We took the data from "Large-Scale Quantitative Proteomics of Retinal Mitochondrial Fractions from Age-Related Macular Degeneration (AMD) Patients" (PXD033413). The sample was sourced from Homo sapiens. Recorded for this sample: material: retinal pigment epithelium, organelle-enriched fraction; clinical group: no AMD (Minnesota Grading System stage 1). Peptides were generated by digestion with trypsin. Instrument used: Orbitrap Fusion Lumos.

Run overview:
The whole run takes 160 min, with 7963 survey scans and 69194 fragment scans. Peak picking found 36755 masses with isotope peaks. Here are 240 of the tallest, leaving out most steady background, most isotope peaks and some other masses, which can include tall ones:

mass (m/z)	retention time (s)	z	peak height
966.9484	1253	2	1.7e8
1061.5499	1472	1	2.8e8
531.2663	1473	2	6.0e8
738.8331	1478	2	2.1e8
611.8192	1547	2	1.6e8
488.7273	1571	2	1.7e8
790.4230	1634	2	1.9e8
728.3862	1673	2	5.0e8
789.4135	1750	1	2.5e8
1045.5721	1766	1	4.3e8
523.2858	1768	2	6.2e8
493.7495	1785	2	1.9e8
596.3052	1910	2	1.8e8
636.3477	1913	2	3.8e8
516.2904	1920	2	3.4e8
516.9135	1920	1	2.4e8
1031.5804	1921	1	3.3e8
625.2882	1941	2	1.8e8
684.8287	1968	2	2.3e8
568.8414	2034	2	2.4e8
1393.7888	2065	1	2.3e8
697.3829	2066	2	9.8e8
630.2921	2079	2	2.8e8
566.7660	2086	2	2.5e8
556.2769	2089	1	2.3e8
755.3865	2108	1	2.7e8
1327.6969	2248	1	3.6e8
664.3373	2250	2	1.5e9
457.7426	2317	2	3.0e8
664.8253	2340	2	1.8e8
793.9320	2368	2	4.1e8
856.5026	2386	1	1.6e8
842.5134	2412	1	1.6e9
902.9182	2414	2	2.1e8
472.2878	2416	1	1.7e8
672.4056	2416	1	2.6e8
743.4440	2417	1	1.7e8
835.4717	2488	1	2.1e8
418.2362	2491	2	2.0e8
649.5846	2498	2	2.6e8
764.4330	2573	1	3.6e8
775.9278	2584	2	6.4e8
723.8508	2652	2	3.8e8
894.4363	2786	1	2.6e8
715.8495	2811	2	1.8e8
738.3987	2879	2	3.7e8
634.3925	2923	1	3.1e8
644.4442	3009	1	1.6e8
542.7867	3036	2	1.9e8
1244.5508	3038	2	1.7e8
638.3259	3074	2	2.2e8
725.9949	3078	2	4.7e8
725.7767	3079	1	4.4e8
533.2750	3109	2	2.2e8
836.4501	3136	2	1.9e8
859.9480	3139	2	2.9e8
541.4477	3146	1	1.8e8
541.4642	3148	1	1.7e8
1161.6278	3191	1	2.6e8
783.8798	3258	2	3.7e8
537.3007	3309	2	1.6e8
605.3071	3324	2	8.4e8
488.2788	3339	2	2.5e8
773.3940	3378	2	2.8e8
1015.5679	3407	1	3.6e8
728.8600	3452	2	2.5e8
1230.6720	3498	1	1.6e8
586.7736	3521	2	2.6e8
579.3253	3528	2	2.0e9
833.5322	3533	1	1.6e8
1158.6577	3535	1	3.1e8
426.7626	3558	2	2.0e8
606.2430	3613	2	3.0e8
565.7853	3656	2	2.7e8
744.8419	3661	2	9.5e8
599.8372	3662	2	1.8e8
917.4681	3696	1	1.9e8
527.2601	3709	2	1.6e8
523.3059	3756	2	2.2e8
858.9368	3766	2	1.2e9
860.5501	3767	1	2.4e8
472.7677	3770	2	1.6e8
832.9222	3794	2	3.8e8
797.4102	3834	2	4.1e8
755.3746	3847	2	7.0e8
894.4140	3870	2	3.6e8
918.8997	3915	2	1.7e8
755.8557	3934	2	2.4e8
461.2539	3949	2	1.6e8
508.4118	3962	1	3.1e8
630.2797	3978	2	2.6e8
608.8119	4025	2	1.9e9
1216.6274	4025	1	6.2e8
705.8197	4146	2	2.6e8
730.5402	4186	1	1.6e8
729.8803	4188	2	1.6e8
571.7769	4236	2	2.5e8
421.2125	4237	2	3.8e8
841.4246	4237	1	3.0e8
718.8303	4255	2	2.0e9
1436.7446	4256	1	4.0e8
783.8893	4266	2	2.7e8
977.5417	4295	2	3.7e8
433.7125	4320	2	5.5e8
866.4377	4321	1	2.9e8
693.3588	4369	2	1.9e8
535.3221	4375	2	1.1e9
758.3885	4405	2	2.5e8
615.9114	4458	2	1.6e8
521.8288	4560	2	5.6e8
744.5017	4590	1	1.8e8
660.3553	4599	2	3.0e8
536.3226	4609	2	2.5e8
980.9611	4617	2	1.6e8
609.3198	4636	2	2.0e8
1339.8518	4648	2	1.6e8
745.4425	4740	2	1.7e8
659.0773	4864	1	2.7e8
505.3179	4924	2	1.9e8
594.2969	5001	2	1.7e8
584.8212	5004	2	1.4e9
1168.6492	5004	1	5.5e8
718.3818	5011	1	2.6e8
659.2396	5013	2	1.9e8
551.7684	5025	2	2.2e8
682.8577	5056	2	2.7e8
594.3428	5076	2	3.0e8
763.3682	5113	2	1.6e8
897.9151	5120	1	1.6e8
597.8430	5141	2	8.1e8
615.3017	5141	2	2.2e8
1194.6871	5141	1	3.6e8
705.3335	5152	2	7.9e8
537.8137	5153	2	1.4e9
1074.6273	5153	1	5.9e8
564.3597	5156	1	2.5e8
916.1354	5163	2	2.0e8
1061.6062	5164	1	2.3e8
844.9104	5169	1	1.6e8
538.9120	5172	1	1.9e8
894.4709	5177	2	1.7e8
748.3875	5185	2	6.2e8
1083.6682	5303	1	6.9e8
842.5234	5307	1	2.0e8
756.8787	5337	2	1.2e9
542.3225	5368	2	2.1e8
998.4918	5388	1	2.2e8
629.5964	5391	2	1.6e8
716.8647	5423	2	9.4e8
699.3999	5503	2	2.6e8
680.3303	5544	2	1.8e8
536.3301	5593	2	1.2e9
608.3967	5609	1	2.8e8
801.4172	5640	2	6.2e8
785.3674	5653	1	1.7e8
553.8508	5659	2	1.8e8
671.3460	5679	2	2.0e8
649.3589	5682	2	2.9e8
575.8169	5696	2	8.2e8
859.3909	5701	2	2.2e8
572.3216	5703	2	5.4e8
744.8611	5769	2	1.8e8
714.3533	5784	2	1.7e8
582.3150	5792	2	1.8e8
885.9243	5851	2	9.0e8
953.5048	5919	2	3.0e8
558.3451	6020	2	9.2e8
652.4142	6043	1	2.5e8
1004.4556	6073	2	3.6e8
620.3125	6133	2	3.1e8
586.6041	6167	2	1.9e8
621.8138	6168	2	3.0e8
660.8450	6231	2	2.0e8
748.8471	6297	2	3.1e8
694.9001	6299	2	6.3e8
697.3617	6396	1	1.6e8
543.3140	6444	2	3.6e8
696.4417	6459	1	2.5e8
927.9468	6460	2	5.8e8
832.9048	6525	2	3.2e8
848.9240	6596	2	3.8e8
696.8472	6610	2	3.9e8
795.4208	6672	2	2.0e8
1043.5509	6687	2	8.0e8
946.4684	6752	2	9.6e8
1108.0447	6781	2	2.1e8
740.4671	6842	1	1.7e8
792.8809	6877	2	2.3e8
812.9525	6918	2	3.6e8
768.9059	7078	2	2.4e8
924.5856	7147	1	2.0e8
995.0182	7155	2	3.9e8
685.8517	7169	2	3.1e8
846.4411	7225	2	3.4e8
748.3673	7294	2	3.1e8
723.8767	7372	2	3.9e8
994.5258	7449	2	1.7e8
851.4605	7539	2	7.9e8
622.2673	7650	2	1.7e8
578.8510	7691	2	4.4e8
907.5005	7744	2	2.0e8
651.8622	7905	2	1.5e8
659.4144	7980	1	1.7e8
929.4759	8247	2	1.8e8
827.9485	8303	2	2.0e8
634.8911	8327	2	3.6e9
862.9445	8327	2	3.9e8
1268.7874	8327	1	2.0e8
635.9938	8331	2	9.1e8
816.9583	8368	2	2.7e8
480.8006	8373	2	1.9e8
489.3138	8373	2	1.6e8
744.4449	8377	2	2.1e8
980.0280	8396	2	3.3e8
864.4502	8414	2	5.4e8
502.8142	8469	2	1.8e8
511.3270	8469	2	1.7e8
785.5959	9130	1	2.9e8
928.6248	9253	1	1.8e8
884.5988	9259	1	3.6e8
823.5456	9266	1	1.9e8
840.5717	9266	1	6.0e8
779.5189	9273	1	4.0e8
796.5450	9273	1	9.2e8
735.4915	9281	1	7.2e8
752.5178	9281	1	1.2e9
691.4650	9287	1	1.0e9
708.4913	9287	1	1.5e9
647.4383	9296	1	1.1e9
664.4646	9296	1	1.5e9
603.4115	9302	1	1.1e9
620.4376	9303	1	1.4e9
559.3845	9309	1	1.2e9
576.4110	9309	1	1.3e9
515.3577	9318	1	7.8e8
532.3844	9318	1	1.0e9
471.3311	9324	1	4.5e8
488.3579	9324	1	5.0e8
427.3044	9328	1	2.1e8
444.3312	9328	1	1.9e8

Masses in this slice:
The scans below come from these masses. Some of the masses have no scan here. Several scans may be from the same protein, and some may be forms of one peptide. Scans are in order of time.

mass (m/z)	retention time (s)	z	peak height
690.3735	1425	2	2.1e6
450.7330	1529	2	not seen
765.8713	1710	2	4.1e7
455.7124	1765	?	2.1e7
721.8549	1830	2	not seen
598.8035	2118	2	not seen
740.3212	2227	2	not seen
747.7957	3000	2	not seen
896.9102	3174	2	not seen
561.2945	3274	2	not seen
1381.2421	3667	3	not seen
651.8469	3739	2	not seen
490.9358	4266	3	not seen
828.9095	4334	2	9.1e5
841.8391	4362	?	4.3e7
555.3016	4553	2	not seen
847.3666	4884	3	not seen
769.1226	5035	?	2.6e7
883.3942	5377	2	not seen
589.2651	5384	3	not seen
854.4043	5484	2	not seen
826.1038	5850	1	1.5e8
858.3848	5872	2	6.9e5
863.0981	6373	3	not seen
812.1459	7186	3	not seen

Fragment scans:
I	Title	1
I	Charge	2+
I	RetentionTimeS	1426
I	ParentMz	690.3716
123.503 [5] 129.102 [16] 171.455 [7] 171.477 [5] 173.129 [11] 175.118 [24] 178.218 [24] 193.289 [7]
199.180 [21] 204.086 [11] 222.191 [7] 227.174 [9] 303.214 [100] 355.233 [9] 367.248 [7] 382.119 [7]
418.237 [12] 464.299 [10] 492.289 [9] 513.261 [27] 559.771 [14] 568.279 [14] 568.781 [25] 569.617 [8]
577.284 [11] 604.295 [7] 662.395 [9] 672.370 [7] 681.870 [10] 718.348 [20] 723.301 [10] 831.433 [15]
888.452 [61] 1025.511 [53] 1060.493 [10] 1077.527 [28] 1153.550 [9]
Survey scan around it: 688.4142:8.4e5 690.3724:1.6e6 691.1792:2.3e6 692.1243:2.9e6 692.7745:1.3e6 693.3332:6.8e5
Candidate: LLQHGINADDKR (99%)
Protein: Importin-9 (IPO9, Q96P70)
Labelled peaks: 175.118 is y1, 303.214 is y2, 418.237 is y3, 604.295 is y5, 718.348 is y6, 831.433 is y7, 888.452 is y8, 1025.511 is y9, 513.261 is y9^2, 1153.550 is y10, 577.284 is y10^2, 227.174 is b2, 355.233 is b3, 492.289 is b4, 662.395 is b6, 1077.527 is b10, 568.279 is y10-H2O^2, 568.781 is y10-NH3^2, 1060.493 is b10-NH3, 199.180 is a2, 464.299 is a4, 681.870 is precursor-NH3^2

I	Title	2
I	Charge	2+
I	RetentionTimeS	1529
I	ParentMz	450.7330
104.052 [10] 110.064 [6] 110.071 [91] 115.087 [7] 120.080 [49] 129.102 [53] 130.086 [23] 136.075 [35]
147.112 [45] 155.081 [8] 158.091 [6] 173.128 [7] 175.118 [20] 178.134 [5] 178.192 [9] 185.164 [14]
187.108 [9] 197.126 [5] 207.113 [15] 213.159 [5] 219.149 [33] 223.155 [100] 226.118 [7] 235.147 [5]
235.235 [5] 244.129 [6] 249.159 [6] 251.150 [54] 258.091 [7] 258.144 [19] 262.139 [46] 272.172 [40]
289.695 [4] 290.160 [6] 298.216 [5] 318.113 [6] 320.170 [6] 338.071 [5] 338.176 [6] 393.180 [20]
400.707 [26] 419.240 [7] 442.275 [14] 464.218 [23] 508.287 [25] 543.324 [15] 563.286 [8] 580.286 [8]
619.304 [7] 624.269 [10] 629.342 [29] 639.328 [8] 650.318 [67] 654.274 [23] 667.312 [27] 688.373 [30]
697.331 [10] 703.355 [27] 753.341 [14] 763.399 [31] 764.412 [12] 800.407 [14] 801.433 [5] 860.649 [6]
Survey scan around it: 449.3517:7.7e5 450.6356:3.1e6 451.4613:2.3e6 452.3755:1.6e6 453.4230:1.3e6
Candidate: HISVAMDK (99%)
Protein: Beta-1,4-galactosyltransferase 1 (B4GALT1, P15291)
Labelled peaks: 147.112 is y1, 262.139 is y2, 393.180 is y3, 464.218 is y4, 563.286 is y5, 650.318 is y6, 763.399 is y7, 251.150 is b2, 508.287 is b5, 639.328 is b6, 320.170 is b6^2, 129.102 is y1-H2O, 130.086 is y1-NH3, 244.129 is y2-H2O, 419.240 is b4-H2O, 223.155 is a2, 187.108 is int SV, 258.144 is int SVA, 318.113 is int AMD, 104.052 is imm M, 110.071 is imm H

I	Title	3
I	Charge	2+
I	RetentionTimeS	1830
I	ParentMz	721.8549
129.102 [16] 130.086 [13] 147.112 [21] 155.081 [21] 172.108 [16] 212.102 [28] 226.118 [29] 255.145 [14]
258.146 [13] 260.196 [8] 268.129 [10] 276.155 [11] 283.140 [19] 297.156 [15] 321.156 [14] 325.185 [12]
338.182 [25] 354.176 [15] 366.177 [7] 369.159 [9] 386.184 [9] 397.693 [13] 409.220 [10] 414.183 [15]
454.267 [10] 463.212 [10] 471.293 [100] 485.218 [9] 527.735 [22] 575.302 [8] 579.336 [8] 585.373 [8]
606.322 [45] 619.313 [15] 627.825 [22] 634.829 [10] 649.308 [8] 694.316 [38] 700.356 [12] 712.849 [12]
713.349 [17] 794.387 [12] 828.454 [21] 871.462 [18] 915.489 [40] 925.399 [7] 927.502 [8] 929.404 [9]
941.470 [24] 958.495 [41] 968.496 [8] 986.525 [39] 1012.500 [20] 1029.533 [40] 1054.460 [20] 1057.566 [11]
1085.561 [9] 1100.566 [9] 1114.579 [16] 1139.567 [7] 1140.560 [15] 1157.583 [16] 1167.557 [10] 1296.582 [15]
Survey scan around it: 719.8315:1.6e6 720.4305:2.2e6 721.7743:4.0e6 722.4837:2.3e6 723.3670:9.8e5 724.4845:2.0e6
Candidate: MGPGAASGGER(cit)PNLK (90%)
Protein: Ras-related protein Rab-1B (RAB1B, Q9H0U4) (or a close relative)
Labelled peaks: 147.112 is y1, 260.196 is y2, 471.293 is y4, 871.462 is y8, 958.495 is y9, 1029.533 is y10, 1100.566 is y11, 1157.583 is y12, 627.825 is y13^2, 414.183 is b5, 485.218 is b6, 129.102 is y1-H2O, 130.086 is y1-NH3, 454.267 is y4-NH3, 941.470 is y9-NH3, 1012.500 is y10-NH3, 1139.567 is y12-H2O, 1140.560 is y12-NH3, 619.313 is y13-NH3^2, 386.184 is a5, 712.849 is precursor-H2O^2, 713.349 is precursor-NH3^2, 212.102 is int GPG, 226.118 is int PGA, 283.140 is int GPGA, 297.156 is int PGAA, 325.185 is int PNL

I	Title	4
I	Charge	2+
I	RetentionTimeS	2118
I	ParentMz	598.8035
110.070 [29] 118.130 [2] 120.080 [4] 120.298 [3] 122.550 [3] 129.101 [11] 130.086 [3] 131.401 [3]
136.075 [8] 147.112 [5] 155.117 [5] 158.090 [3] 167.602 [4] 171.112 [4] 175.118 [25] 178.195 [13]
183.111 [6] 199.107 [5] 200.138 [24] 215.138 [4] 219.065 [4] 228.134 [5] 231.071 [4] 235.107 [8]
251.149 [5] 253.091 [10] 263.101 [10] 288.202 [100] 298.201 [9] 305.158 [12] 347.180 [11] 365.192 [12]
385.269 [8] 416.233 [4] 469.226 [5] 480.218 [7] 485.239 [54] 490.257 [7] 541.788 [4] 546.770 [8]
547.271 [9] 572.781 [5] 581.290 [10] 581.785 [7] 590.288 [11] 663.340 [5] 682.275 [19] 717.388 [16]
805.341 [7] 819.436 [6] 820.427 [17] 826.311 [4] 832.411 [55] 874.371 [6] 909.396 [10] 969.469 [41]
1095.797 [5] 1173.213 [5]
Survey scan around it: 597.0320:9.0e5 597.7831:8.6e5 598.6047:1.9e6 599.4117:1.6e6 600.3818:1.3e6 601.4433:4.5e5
Candidate: NLHDNLSDLR (99%)
Protein: 5-oxoprolinase (OPLAH, O14841)
Labelled peaks: 175.118 is y1, 288.202 is y2, 490.257 is y4, 717.388 is y6, 832.411 is y7, 969.469 is y8, 485.239 is y8^2, 228.134 is b2, 365.192 is b3, 480.218 is b4, 909.396 is b8, 158.090 is y1-NH3, 347.180 is b3-H2O, 200.138 is a2, 590.288 is precursor-NH3^2, 251.149 is int LH, 253.091 is int HD, 110.070 is imm H

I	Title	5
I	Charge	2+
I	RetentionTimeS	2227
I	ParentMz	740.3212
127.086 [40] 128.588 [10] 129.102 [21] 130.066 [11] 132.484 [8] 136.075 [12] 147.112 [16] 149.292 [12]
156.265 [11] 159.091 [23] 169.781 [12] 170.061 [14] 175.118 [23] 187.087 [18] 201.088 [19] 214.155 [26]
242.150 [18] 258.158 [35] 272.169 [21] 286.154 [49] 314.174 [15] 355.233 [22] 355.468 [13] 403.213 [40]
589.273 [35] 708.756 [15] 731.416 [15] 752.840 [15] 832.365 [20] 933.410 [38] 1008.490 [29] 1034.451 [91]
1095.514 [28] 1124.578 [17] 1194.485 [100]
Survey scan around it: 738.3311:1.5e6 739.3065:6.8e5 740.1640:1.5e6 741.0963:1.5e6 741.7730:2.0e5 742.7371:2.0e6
Candidate: VWC(cam)TTNEGEPMR (99%)
Protein: E3 ubiquitin-protein ligase UBR4 (UBR4, Q5T4S7)
Labelled peaks: 175.118 is y1, 403.213 is y3, 589.273 is y5, 832.365 is y7, 933.410 is y8, 1034.451 is y9, 1194.485 is y10, 286.154 is b2, 258.158 is a2, 159.091 is imm W

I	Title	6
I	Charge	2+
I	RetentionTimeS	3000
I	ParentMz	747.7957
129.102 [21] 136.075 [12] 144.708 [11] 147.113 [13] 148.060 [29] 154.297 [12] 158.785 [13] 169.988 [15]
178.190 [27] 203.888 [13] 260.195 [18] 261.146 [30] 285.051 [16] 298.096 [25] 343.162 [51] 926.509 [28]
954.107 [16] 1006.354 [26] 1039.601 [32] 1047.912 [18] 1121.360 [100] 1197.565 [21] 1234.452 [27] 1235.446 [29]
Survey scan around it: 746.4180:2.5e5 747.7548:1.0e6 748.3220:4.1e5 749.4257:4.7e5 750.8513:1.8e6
Candidate: SGYHDDSDEDLLE (90%)
Protein: Sortilin (SORT1, Q99523)
Labelled peaks: 148.060 is y1, 261.146 is y2, 1006.354 is b9, 1121.360 is b10, 1234.452 is b11, 136.075 is imm Y, 1235.446 is b11 M+1

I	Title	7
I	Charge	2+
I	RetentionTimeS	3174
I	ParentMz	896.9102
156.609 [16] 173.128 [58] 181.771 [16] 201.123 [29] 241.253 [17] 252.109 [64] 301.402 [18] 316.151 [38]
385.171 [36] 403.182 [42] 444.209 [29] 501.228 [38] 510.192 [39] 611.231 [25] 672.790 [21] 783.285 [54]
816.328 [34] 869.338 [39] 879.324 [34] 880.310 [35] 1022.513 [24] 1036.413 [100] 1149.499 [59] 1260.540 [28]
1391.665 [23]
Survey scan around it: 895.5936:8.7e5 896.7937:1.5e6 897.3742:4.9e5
Candidate: SIDSLQLGYAEDGHC(cam)K (99%)
Protein: Carnitine O-palmitoyltransferase 1, liver isoform (CPT1A, P50416)
Labelled peaks: 444.209 is y3, 501.228 is y4, 816.328 is y7, 1036.413 is y9, 1149.499 is y10, 201.123 is b2, 316.151 is b3, 403.182 is b4, 510.192 is y9-NH3^2, 1260.540 is y11-NH3, 385.171 is b4-H2O, 173.128 is a2

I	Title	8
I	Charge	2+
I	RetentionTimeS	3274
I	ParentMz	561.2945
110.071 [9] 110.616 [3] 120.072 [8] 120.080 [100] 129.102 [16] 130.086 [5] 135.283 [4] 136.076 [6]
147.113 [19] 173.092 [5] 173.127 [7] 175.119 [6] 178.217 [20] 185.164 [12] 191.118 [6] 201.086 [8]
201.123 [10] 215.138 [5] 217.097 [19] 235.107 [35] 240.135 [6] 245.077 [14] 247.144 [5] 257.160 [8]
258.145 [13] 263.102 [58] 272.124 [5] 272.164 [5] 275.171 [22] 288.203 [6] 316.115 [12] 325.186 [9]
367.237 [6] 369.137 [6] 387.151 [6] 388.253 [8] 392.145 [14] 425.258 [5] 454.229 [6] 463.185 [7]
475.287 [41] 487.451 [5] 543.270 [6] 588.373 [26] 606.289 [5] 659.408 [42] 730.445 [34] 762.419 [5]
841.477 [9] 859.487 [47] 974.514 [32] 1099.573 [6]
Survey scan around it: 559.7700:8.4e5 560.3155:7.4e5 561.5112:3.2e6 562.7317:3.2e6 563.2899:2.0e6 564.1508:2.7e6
Candidate: FDEAALSIQK (99%)
Protein: Gamma-soluble NSF attachment protein (NAPG, Q99747)
Labelled peaks: 147.113 is y1, 275.171 is y2, 388.253 is y3, 475.287 is y4, 588.373 is y5, 659.408 is y6, 730.445 is y7, 859.487 is y8, 974.514 is y9, 263.102 is b2, 392.145 is b3, 463.185 is b4, 129.102 is y1-H2O, 130.086 is y1-NH3, 257.160 is y2-H2O, 258.145 is y2-NH3, 841.477 is y8-H2O, 235.107 is a2, 173.092 is int EA-CO, 173.127 is int LS-CO, 201.086 is int EA, 201.123 is int LS, 245.077 is int DE, 272.124 is int EAA, 316.115 is int DEA, 387.151 is int DEAA, 120.080 is imm F

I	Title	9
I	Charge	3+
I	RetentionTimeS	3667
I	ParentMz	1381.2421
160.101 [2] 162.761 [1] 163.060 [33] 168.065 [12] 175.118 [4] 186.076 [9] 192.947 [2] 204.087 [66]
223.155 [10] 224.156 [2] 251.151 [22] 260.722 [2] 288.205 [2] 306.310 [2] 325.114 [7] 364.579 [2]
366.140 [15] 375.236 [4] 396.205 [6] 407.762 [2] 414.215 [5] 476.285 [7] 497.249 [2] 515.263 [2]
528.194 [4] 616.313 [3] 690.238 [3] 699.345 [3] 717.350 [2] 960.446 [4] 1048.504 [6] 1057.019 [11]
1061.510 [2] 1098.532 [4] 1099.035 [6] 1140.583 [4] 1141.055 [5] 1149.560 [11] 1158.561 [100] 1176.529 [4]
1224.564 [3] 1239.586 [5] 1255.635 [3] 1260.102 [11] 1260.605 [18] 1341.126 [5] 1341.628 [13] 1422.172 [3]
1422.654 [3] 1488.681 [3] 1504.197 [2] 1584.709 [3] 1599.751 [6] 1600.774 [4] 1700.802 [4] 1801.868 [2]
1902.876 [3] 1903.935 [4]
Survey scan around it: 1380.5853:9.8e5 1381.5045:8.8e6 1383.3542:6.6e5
Candidate: HLYTTTGGETDFTN(HexNAc2Hex10)VTSLR via the M+2 peak (90%)
Protein: Sortilin (SORT1, Q99523)
Labelled peaks: 175.118 is y1, 288.205 is y2, 375.236 is y3, 476.285 is y4, 251.151 is b2, 414.215 is b3, 515.263 is b4, 616.313 is b5, 960.446 is b9, 1176.529 is b11, 396.205 is b3-H2O, 497.249 is b4-H2O, 223.155 is a2, 168.065 is oxonium HexNAc-2H2O, 186.076 is oxonium HexNAc-H2O, 204.087 is oxonium HexNAc, 366.140 is oxonium HexHexNAc, 528.194 is oxonium Hex2HexNAc, 1057.019 is Y0^2, 1158.561 is Y1^2, 1260.102 is Y2^2, 1341.126 is Y3^2, 1260.605 is Y2^2 M+1, 1341.628 is Y3^2 M+1

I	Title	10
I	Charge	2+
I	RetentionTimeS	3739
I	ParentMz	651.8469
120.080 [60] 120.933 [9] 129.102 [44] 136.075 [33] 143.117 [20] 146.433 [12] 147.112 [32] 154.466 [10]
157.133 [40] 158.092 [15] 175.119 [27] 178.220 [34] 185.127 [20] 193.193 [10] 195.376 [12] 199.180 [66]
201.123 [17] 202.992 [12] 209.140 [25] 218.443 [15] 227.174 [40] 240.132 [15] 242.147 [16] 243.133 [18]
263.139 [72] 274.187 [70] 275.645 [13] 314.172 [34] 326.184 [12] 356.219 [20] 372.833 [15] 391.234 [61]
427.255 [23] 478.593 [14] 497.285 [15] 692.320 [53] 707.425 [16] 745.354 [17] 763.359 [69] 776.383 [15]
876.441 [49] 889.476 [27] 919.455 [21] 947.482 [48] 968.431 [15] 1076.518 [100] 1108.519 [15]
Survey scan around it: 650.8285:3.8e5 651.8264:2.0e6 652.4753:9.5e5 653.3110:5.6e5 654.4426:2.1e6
Candidate: ILEALASSEDVR (99%)
Protein: Leucyl-cystinyl aminopeptidase (LNPEP, Q9UIQ6)
Labelled peaks: 175.119 is y1, 274.187 is y2, 692.320 is y6, 763.359 is y7, 876.441 is y8, 947.482 is y9, 1076.518 is y10, 227.174 is b2, 356.219 is b3, 427.255 is b4, 158.092 is y1-NH3, 745.354 is y7-H2O, 199.180 is a2, 157.133 is int AL-CO, 185.127 is int AL, 243.133 is int LE, 314.172 is int LEA

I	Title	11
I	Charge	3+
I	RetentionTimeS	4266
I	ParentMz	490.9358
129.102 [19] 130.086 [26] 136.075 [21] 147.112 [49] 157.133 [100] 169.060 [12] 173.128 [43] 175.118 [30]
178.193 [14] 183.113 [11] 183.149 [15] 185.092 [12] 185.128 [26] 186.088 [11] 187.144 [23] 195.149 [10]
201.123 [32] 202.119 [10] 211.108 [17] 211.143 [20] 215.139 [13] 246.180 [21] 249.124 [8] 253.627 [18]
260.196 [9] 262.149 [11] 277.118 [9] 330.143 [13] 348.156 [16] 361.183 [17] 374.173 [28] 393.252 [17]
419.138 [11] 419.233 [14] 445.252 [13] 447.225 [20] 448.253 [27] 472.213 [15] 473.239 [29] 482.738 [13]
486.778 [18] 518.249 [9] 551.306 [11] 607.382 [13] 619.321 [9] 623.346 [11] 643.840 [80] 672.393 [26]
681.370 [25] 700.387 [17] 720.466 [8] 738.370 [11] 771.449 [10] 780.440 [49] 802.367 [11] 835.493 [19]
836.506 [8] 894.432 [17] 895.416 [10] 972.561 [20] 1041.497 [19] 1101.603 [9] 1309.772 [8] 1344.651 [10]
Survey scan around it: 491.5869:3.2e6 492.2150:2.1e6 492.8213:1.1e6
Candidate: ALGQEHDITLFVK (99%)
Protein: Chloride intracellular channel protein 6 (CLIC6, Q96NY7)
Labelled peaks: 147.112 is y1, 246.180 is y2, 393.252 is y3, 607.382 is y5, 720.466 is y6, 835.493 is y7, 972.561 is y8, 486.778 is y8^2, 1101.603 is y9, 551.306 is y9^2, 643.840 is y11^2, 700.387 is y12^2, 185.128 is b2, 129.102 is y1-H2O, 130.086 is y1-NH3, 157.133 is a2

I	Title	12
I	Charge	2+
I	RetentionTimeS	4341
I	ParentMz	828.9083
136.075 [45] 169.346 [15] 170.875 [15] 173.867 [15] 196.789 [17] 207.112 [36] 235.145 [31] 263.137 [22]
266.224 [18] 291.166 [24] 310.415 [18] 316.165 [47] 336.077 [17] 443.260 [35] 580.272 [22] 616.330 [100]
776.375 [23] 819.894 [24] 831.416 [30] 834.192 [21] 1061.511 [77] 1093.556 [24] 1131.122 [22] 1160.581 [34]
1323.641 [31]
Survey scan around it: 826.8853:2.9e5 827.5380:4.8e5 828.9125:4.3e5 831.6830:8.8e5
Candidate: FSVYVTESQPDLSGK (90%)
Protein: Translation initiation factor eIF2B subunit alpha (EIF2B1, Q14232)
Labelled peaks: 291.166 is y3, 616.330 is y6, 831.416 is y8, 1061.511 is y10, 1160.581 is y11, 1323.641 is y12, 316.165 is b3-H2O, 207.112 is a2, 235.145 is int VY-CO, 263.137 is int VY, 136.075 is imm Y

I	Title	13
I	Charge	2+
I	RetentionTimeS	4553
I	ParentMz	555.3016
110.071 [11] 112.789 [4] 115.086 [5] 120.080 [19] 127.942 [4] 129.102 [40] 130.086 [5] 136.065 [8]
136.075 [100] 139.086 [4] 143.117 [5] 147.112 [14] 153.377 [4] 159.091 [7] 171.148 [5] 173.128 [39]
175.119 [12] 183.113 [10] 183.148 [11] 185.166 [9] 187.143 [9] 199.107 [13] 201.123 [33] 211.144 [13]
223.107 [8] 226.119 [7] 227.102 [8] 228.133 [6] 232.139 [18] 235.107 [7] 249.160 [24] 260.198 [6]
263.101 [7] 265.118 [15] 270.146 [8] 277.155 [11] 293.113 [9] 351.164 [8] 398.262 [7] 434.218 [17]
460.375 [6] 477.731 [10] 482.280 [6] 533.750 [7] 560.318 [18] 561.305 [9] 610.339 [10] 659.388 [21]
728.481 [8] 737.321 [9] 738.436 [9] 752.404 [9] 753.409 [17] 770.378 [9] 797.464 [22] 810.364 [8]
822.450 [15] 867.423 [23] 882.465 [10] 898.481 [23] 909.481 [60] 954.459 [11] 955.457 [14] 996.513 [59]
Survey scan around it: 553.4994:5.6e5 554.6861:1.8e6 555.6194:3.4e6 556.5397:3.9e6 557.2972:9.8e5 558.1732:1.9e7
Candidate: ISSYVNWIK (99%)
Protein: E3 ubiquitin-protein ligase UBR4 (UBR4, Q5T4S7)
Labelled peaks: 147.112 is y1, 260.198 is y2, 560.318 is y4, 659.388 is y5, 822.450 is y6, 909.481 is y7, 996.513 is y8, 201.123 is b2, 129.102 is y1-H2O, 130.086 is y1-NH3, 183.113 is b2-H2O, 270.146 is b3-H2O, 173.128 is a2, 136.075 is imm Y, 159.091 is imm W

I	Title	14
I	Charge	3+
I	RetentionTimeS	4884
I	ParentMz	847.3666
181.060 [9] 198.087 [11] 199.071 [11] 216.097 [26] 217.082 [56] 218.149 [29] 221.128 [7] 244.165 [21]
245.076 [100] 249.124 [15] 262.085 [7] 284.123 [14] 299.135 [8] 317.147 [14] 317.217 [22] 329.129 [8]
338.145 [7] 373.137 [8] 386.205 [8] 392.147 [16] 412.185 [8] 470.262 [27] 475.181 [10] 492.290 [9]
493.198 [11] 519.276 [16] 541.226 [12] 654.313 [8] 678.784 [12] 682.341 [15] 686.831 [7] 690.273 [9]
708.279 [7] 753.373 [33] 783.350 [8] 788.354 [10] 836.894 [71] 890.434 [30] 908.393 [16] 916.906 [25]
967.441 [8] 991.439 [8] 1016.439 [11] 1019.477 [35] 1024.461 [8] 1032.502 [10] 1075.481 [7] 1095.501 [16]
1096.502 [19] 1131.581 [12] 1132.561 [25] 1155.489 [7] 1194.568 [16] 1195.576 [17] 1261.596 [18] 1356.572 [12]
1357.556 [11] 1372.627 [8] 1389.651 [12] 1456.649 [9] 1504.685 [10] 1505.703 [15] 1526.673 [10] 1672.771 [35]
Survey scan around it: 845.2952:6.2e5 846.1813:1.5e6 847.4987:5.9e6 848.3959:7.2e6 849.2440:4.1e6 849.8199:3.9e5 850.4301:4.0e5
Candidate: DEFTNTC(cam)PADQEIEHAYSDVAK (99%)
Protein: Chloride intracellular channel protein 6 (CLIC6, Q96NY7)
Labelled peaks: 218.149 is y2, 317.217 is y3, 519.276 is y5, 682.341 is y6, 753.373 is y7, 890.434 is y8, 1019.477 is y9, 1132.561 is y10, 1261.596 is y11, 1389.651 is y12, 1504.685 is y13, 788.354 is y14^2, 1672.771 is y15, 836.894 is y15^2, 916.906 is y16^2, 967.441 is y17^2, 1024.461 is y18^2, 245.076 is b2, 392.147 is b3, 493.198 is b4, 708.279 is b6, 1372.627 is y12-NH3, 686.831 is y12-NH3^2, 908.393 is y16-NH3^2, 475.181 is b4-H2O, 690.273 is b6-H2O, 217.082 is a2, 198.087 is int TN-H2O, 216.097 is int TN, 221.128 is int FT-CO, 249.124 is int FT, 262.085 is int TC(cam), 284.123 is int PAD, 299.135 is int TNT-H2O, 317.147 is int TNT, 329.129 is int C(cam)PA, 338.145 is int EHA, 373.137 is int DQE, 541.226 is int PADQE

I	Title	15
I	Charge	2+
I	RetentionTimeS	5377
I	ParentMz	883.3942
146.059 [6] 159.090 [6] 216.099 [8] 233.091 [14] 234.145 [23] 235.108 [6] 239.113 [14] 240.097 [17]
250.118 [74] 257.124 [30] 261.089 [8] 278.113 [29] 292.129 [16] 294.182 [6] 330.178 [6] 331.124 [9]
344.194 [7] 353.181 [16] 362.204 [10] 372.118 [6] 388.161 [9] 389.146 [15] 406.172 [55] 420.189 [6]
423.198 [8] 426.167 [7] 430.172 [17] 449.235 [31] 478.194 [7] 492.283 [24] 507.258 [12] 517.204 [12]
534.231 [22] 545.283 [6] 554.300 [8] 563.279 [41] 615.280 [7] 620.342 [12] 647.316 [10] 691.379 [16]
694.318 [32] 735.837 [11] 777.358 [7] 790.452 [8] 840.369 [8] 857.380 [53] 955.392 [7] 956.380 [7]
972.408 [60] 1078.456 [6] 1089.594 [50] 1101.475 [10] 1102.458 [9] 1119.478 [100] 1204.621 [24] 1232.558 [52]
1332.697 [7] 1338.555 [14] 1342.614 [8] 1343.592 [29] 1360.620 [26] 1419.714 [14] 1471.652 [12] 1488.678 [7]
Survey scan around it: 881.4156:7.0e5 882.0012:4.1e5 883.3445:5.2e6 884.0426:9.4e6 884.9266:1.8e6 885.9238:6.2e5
Candidate: NYQQLFDYMNSQSK (99%)
Protein: Alpha-mannosidase 2 (MAN2A1, Q16706)
Labelled peaks: 234.145 is y2, 362.204 is y3, 449.235 is y4, 563.279 is y5, 694.318 is y6, 857.380 is y7, 972.408 is y8, 1119.478 is y9, 1232.558 is y10, 1360.620 is y11, 1488.678 is y12, 278.113 is b2, 406.172 is b3, 534.231 is b4, 647.316 is b5, 344.194 is y3-H2O, 420.189 is y7-H2O^2, 478.194 is y8-NH3^2, 1101.475 is y9-H2O, 1102.458 is y9-NH3, 1342.614 is y11-H2O, 1343.592 is y11-NH3, 1471.652 is y12-NH3, 735.837 is y12-H2O^2, 261.089 is b2-NH3, 388.161 is b3-H2O, 389.146 is b3-NH3, 517.204 is b4-NH3, 777.358 is b6-NH3, 250.118 is a2, 216.099 is int SQ, 257.124 is int QQ, 292.129 is int YQ, 426.167 is int FDY
Likely co-fragmented peptide: VTFSQDPTTVALC(cam)ISK, 2+, precursor 883.95. Ions: 507.258 is y4, 620.342 is y5, 691.379 is y6, 790.452 is y7, 1089.594 is y10, 1204.621 is y11, 1419.714 is y13

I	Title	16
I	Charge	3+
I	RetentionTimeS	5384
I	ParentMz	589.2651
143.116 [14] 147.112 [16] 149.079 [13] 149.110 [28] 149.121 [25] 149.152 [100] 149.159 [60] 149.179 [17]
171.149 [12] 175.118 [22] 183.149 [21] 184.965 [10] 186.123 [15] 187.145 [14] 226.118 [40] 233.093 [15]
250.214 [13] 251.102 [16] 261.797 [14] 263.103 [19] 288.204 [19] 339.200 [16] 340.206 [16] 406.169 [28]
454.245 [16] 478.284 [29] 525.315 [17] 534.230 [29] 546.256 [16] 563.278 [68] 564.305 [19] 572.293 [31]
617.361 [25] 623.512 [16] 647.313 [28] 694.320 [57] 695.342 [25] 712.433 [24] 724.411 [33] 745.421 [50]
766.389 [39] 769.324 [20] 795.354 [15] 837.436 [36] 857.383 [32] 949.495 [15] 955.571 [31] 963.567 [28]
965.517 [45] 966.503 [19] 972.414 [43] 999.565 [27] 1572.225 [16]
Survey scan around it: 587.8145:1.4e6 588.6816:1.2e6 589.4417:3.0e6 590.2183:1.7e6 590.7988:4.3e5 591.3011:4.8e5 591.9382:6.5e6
The same neutral mass as scan 15, in a different charge state and at about the same time. Recurring here: that scan's b3, b4, b5, y5, y6, y7 and y8.
Candidate: NYQQLFDYMNSQSK (99%)
Protein: Alpha-mannosidase 2 (MAN2A1, Q16706)
Labelled peaks: 147.112 is y1, 563.278 is y5, 694.320 is y6, 857.383 is y7, 972.414 is y8, 406.169 is b3, 534.230 is b4, 647.313 is b5, 546.256 is y5-NH3

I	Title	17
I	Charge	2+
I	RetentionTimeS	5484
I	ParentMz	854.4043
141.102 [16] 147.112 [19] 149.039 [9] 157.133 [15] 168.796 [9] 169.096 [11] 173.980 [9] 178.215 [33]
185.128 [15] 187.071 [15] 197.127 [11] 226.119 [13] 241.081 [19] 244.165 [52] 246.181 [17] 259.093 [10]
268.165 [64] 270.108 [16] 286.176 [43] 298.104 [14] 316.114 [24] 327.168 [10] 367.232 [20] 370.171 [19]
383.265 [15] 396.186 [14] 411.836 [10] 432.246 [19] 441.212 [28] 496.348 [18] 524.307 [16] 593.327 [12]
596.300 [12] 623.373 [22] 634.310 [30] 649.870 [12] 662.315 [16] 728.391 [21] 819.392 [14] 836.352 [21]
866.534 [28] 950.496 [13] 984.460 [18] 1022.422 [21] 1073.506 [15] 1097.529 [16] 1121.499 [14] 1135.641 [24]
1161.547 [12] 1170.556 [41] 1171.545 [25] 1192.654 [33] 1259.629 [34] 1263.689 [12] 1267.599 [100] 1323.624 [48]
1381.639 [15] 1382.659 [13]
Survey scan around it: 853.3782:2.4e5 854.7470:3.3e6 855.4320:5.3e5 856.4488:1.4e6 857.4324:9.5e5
Candidate: APGTNPPFMTFDGEVK (99%)
Protein: Chloride intracellular channel protein 6 (CLIC6, Q96NY7)
Labelled peaks: 147.112 is y1, 246.181 is y2, 432.246 is y4, 1073.506 is y9, 1170.556 is y10, 1267.599 is y11, 634.310 is y11^2, 1381.639 is y12, 169.096 is b2, 226.119 is b3, 327.168 is b4, 441.212 is b5, 1161.547 is b11, 141.102 is a2, 370.171 is int PGTN

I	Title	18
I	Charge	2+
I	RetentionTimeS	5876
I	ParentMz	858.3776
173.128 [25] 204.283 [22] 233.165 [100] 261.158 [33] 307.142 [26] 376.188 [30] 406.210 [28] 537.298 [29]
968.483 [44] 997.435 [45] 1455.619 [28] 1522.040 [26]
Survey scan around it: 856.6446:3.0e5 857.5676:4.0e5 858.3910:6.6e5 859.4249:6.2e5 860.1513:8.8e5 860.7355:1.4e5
Candidate: FLDDDLTDDIM(ox)C(cam)VK (90%)
Protein: Alpha-lactalbumin (LALBA, P00711, Bos taurus), a common contaminant
Labelled peaks: 406.210 is y3, 997.435 is y8, 1455.619 is y12, 261.158 is b2, 376.188 is b3, 233.165 is a2

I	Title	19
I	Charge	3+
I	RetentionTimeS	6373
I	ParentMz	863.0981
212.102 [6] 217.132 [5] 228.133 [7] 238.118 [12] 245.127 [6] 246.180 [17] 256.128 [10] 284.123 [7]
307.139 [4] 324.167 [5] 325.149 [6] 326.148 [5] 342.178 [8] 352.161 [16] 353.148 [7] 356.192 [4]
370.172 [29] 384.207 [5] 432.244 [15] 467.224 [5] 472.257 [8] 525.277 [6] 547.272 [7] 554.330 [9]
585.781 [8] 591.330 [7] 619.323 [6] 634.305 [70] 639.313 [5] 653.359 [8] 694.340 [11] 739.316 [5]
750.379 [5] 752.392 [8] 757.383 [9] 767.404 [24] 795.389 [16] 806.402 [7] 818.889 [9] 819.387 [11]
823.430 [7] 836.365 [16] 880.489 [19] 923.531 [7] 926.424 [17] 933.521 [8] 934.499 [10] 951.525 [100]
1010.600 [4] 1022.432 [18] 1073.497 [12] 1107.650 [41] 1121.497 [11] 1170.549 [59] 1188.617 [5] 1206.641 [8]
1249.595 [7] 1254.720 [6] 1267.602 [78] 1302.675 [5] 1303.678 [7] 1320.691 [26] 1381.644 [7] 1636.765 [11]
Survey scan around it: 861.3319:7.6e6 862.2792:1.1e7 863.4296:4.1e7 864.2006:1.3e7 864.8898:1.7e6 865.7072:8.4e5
Relative to scan 17, this peptide measures about 879.48 Da heavier. Shared peaks include that scan's y2, y4, y9, y10, y11, y11^2 and y12. Moved by the same mass: scan 17's b4 to 1206.641 (b12 here), b5 to 1320.691 (b13 here).
Candidate: KPADLQNLAPGTNPPFMTFDGEVK (99%)
Protein: Chloride intracellular channel protein 6 (CLIC6, Q96NY7)
Labelled peaks: 246.180 is y2, 432.244 is y4, 547.272 is y5, 694.340 is y6, 795.389 is y7, 926.424 is y8, 1073.497 is y9, 1170.549 is y10, 585.781 is y10^2, 1267.602 is y11, 634.305 is y11^2, 1381.644 is y12, 1636.765 is y15, 818.889 is y15^2, 653.359 is b6, 767.404 is b7, 384.207 is b7^2, 880.489 is b8, 951.525 is b9, 1206.641 is b12, 1320.691 is b13, 1249.595 is y11-H2O, 750.379 is b7-NH3, 933.521 is b9-H2O, 934.499 is b9-NH3, 1302.675 is b13-H2O, 923.531 is a9, 212.102 is int NP, 228.133 is int NL, 238.118 is int PGT-H2O, 256.128 is int PGT, 284.123 is int PAD, 342.178 is int PPF, 356.192 is int LQN, 370.172 is int PGTN, 467.224 is int PGTNP, 639.313 is int PADLQN, 739.316 is int PFMTFD, 819.387 is y15^2 M+1, 1303.678 is b13-H2O M+1
Likely co-fragmented peptide: FPNLFPPLKPETVAR, 2+, precursor 863.49. Ions: 245.127 is b2, 472.257 is b4, 619.323 is b5, 1010.600 is y9, 1107.650 is y10, 1254.720 is y11

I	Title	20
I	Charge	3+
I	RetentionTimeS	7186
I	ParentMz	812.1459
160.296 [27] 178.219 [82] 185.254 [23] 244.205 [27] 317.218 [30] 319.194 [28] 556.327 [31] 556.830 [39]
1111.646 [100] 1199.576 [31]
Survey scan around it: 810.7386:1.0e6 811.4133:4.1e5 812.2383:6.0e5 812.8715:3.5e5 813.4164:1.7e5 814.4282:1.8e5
Candidate: VTLELKPLSTLQPGVNSGAVILGK (60%)
Protein: Tetratricopeptide repeat protein 5 (TTC5, Q8N0Z6), if the peptide is right
Labelled peaks: 317.218 is y3, 1111.646 is y12, 556.327 is b5

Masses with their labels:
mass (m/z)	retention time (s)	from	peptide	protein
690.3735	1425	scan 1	LLQHGINADDKR	IPO9
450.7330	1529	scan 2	HISVAMDK	B4GALT1
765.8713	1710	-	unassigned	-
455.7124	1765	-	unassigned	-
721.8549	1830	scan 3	MGPGAASGGER(cit)PNLK	RAB1B (or a close relative)
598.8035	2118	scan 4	NLHDNLSDLR	OPLAH
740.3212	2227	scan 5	VWC(cam)TTNEGEPMR	UBR4
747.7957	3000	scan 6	SGYHDDSDEDLLE	SORT1
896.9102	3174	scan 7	SIDSLQLGYAEDGHC(cam)K	CPT1A
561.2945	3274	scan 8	FDEAALSIQK	NAPG
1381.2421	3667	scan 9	HLYTTTGGETDFTN(HexNAc2Hex10)VTSLR via the M+2 peak	SORT1
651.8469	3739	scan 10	ILEALASSEDVR	LNPEP
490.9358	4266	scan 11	ALGQEHDITLFVK	CLIC6
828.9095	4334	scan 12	FSVYVTESQPDLSGK	EIF2B1
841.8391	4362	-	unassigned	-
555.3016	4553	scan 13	ISSYVNWIK	UBR4
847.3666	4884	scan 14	DEFTNTC(cam)PADQEIEHAYSDVAK	CLIC6
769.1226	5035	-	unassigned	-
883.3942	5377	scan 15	NYQQLFDYMNSQSK	MAN2A1
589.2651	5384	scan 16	NYQQLFDYMNSQSK	MAN2A1
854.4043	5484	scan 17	APGTNPPFMTFDGEVK	CLIC6
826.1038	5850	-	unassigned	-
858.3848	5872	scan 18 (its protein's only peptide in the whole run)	FLDDDLTDDIM(ox)C(cam)VK	LALBA of Bos taurus, a contaminant (rests on one peptide)
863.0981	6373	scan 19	KPADLQNLAPGTNPPFMTFDGEVK	CLIC6
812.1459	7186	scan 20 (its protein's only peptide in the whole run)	VTLELKPLSTLQPGVNSGAVILGK (uncertain)	TTC5, if the peptide is right (rests on one peptide)

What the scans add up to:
- Scans 5 and 13: 2 peptides of E3 ubiquitin-protein ligase UBR4 (UBR4, Q5T4S7). These scans cover residues 1047-1055 and 4428-4439 of its 5183 residues.
- Scans 6 and 9: 2 peptides of Sortilin (SORT1, Q99523). These scans cover residues 393-411 and 819-831 of its 831 residues.
- Scans 11, 14, 17 and 19: 4 peptides of Chloride intracellular channel protein 6 (CLIC6, Q96NY7). These scans cover residues 446-458, 514-537 and 680-701 of its 704 residues.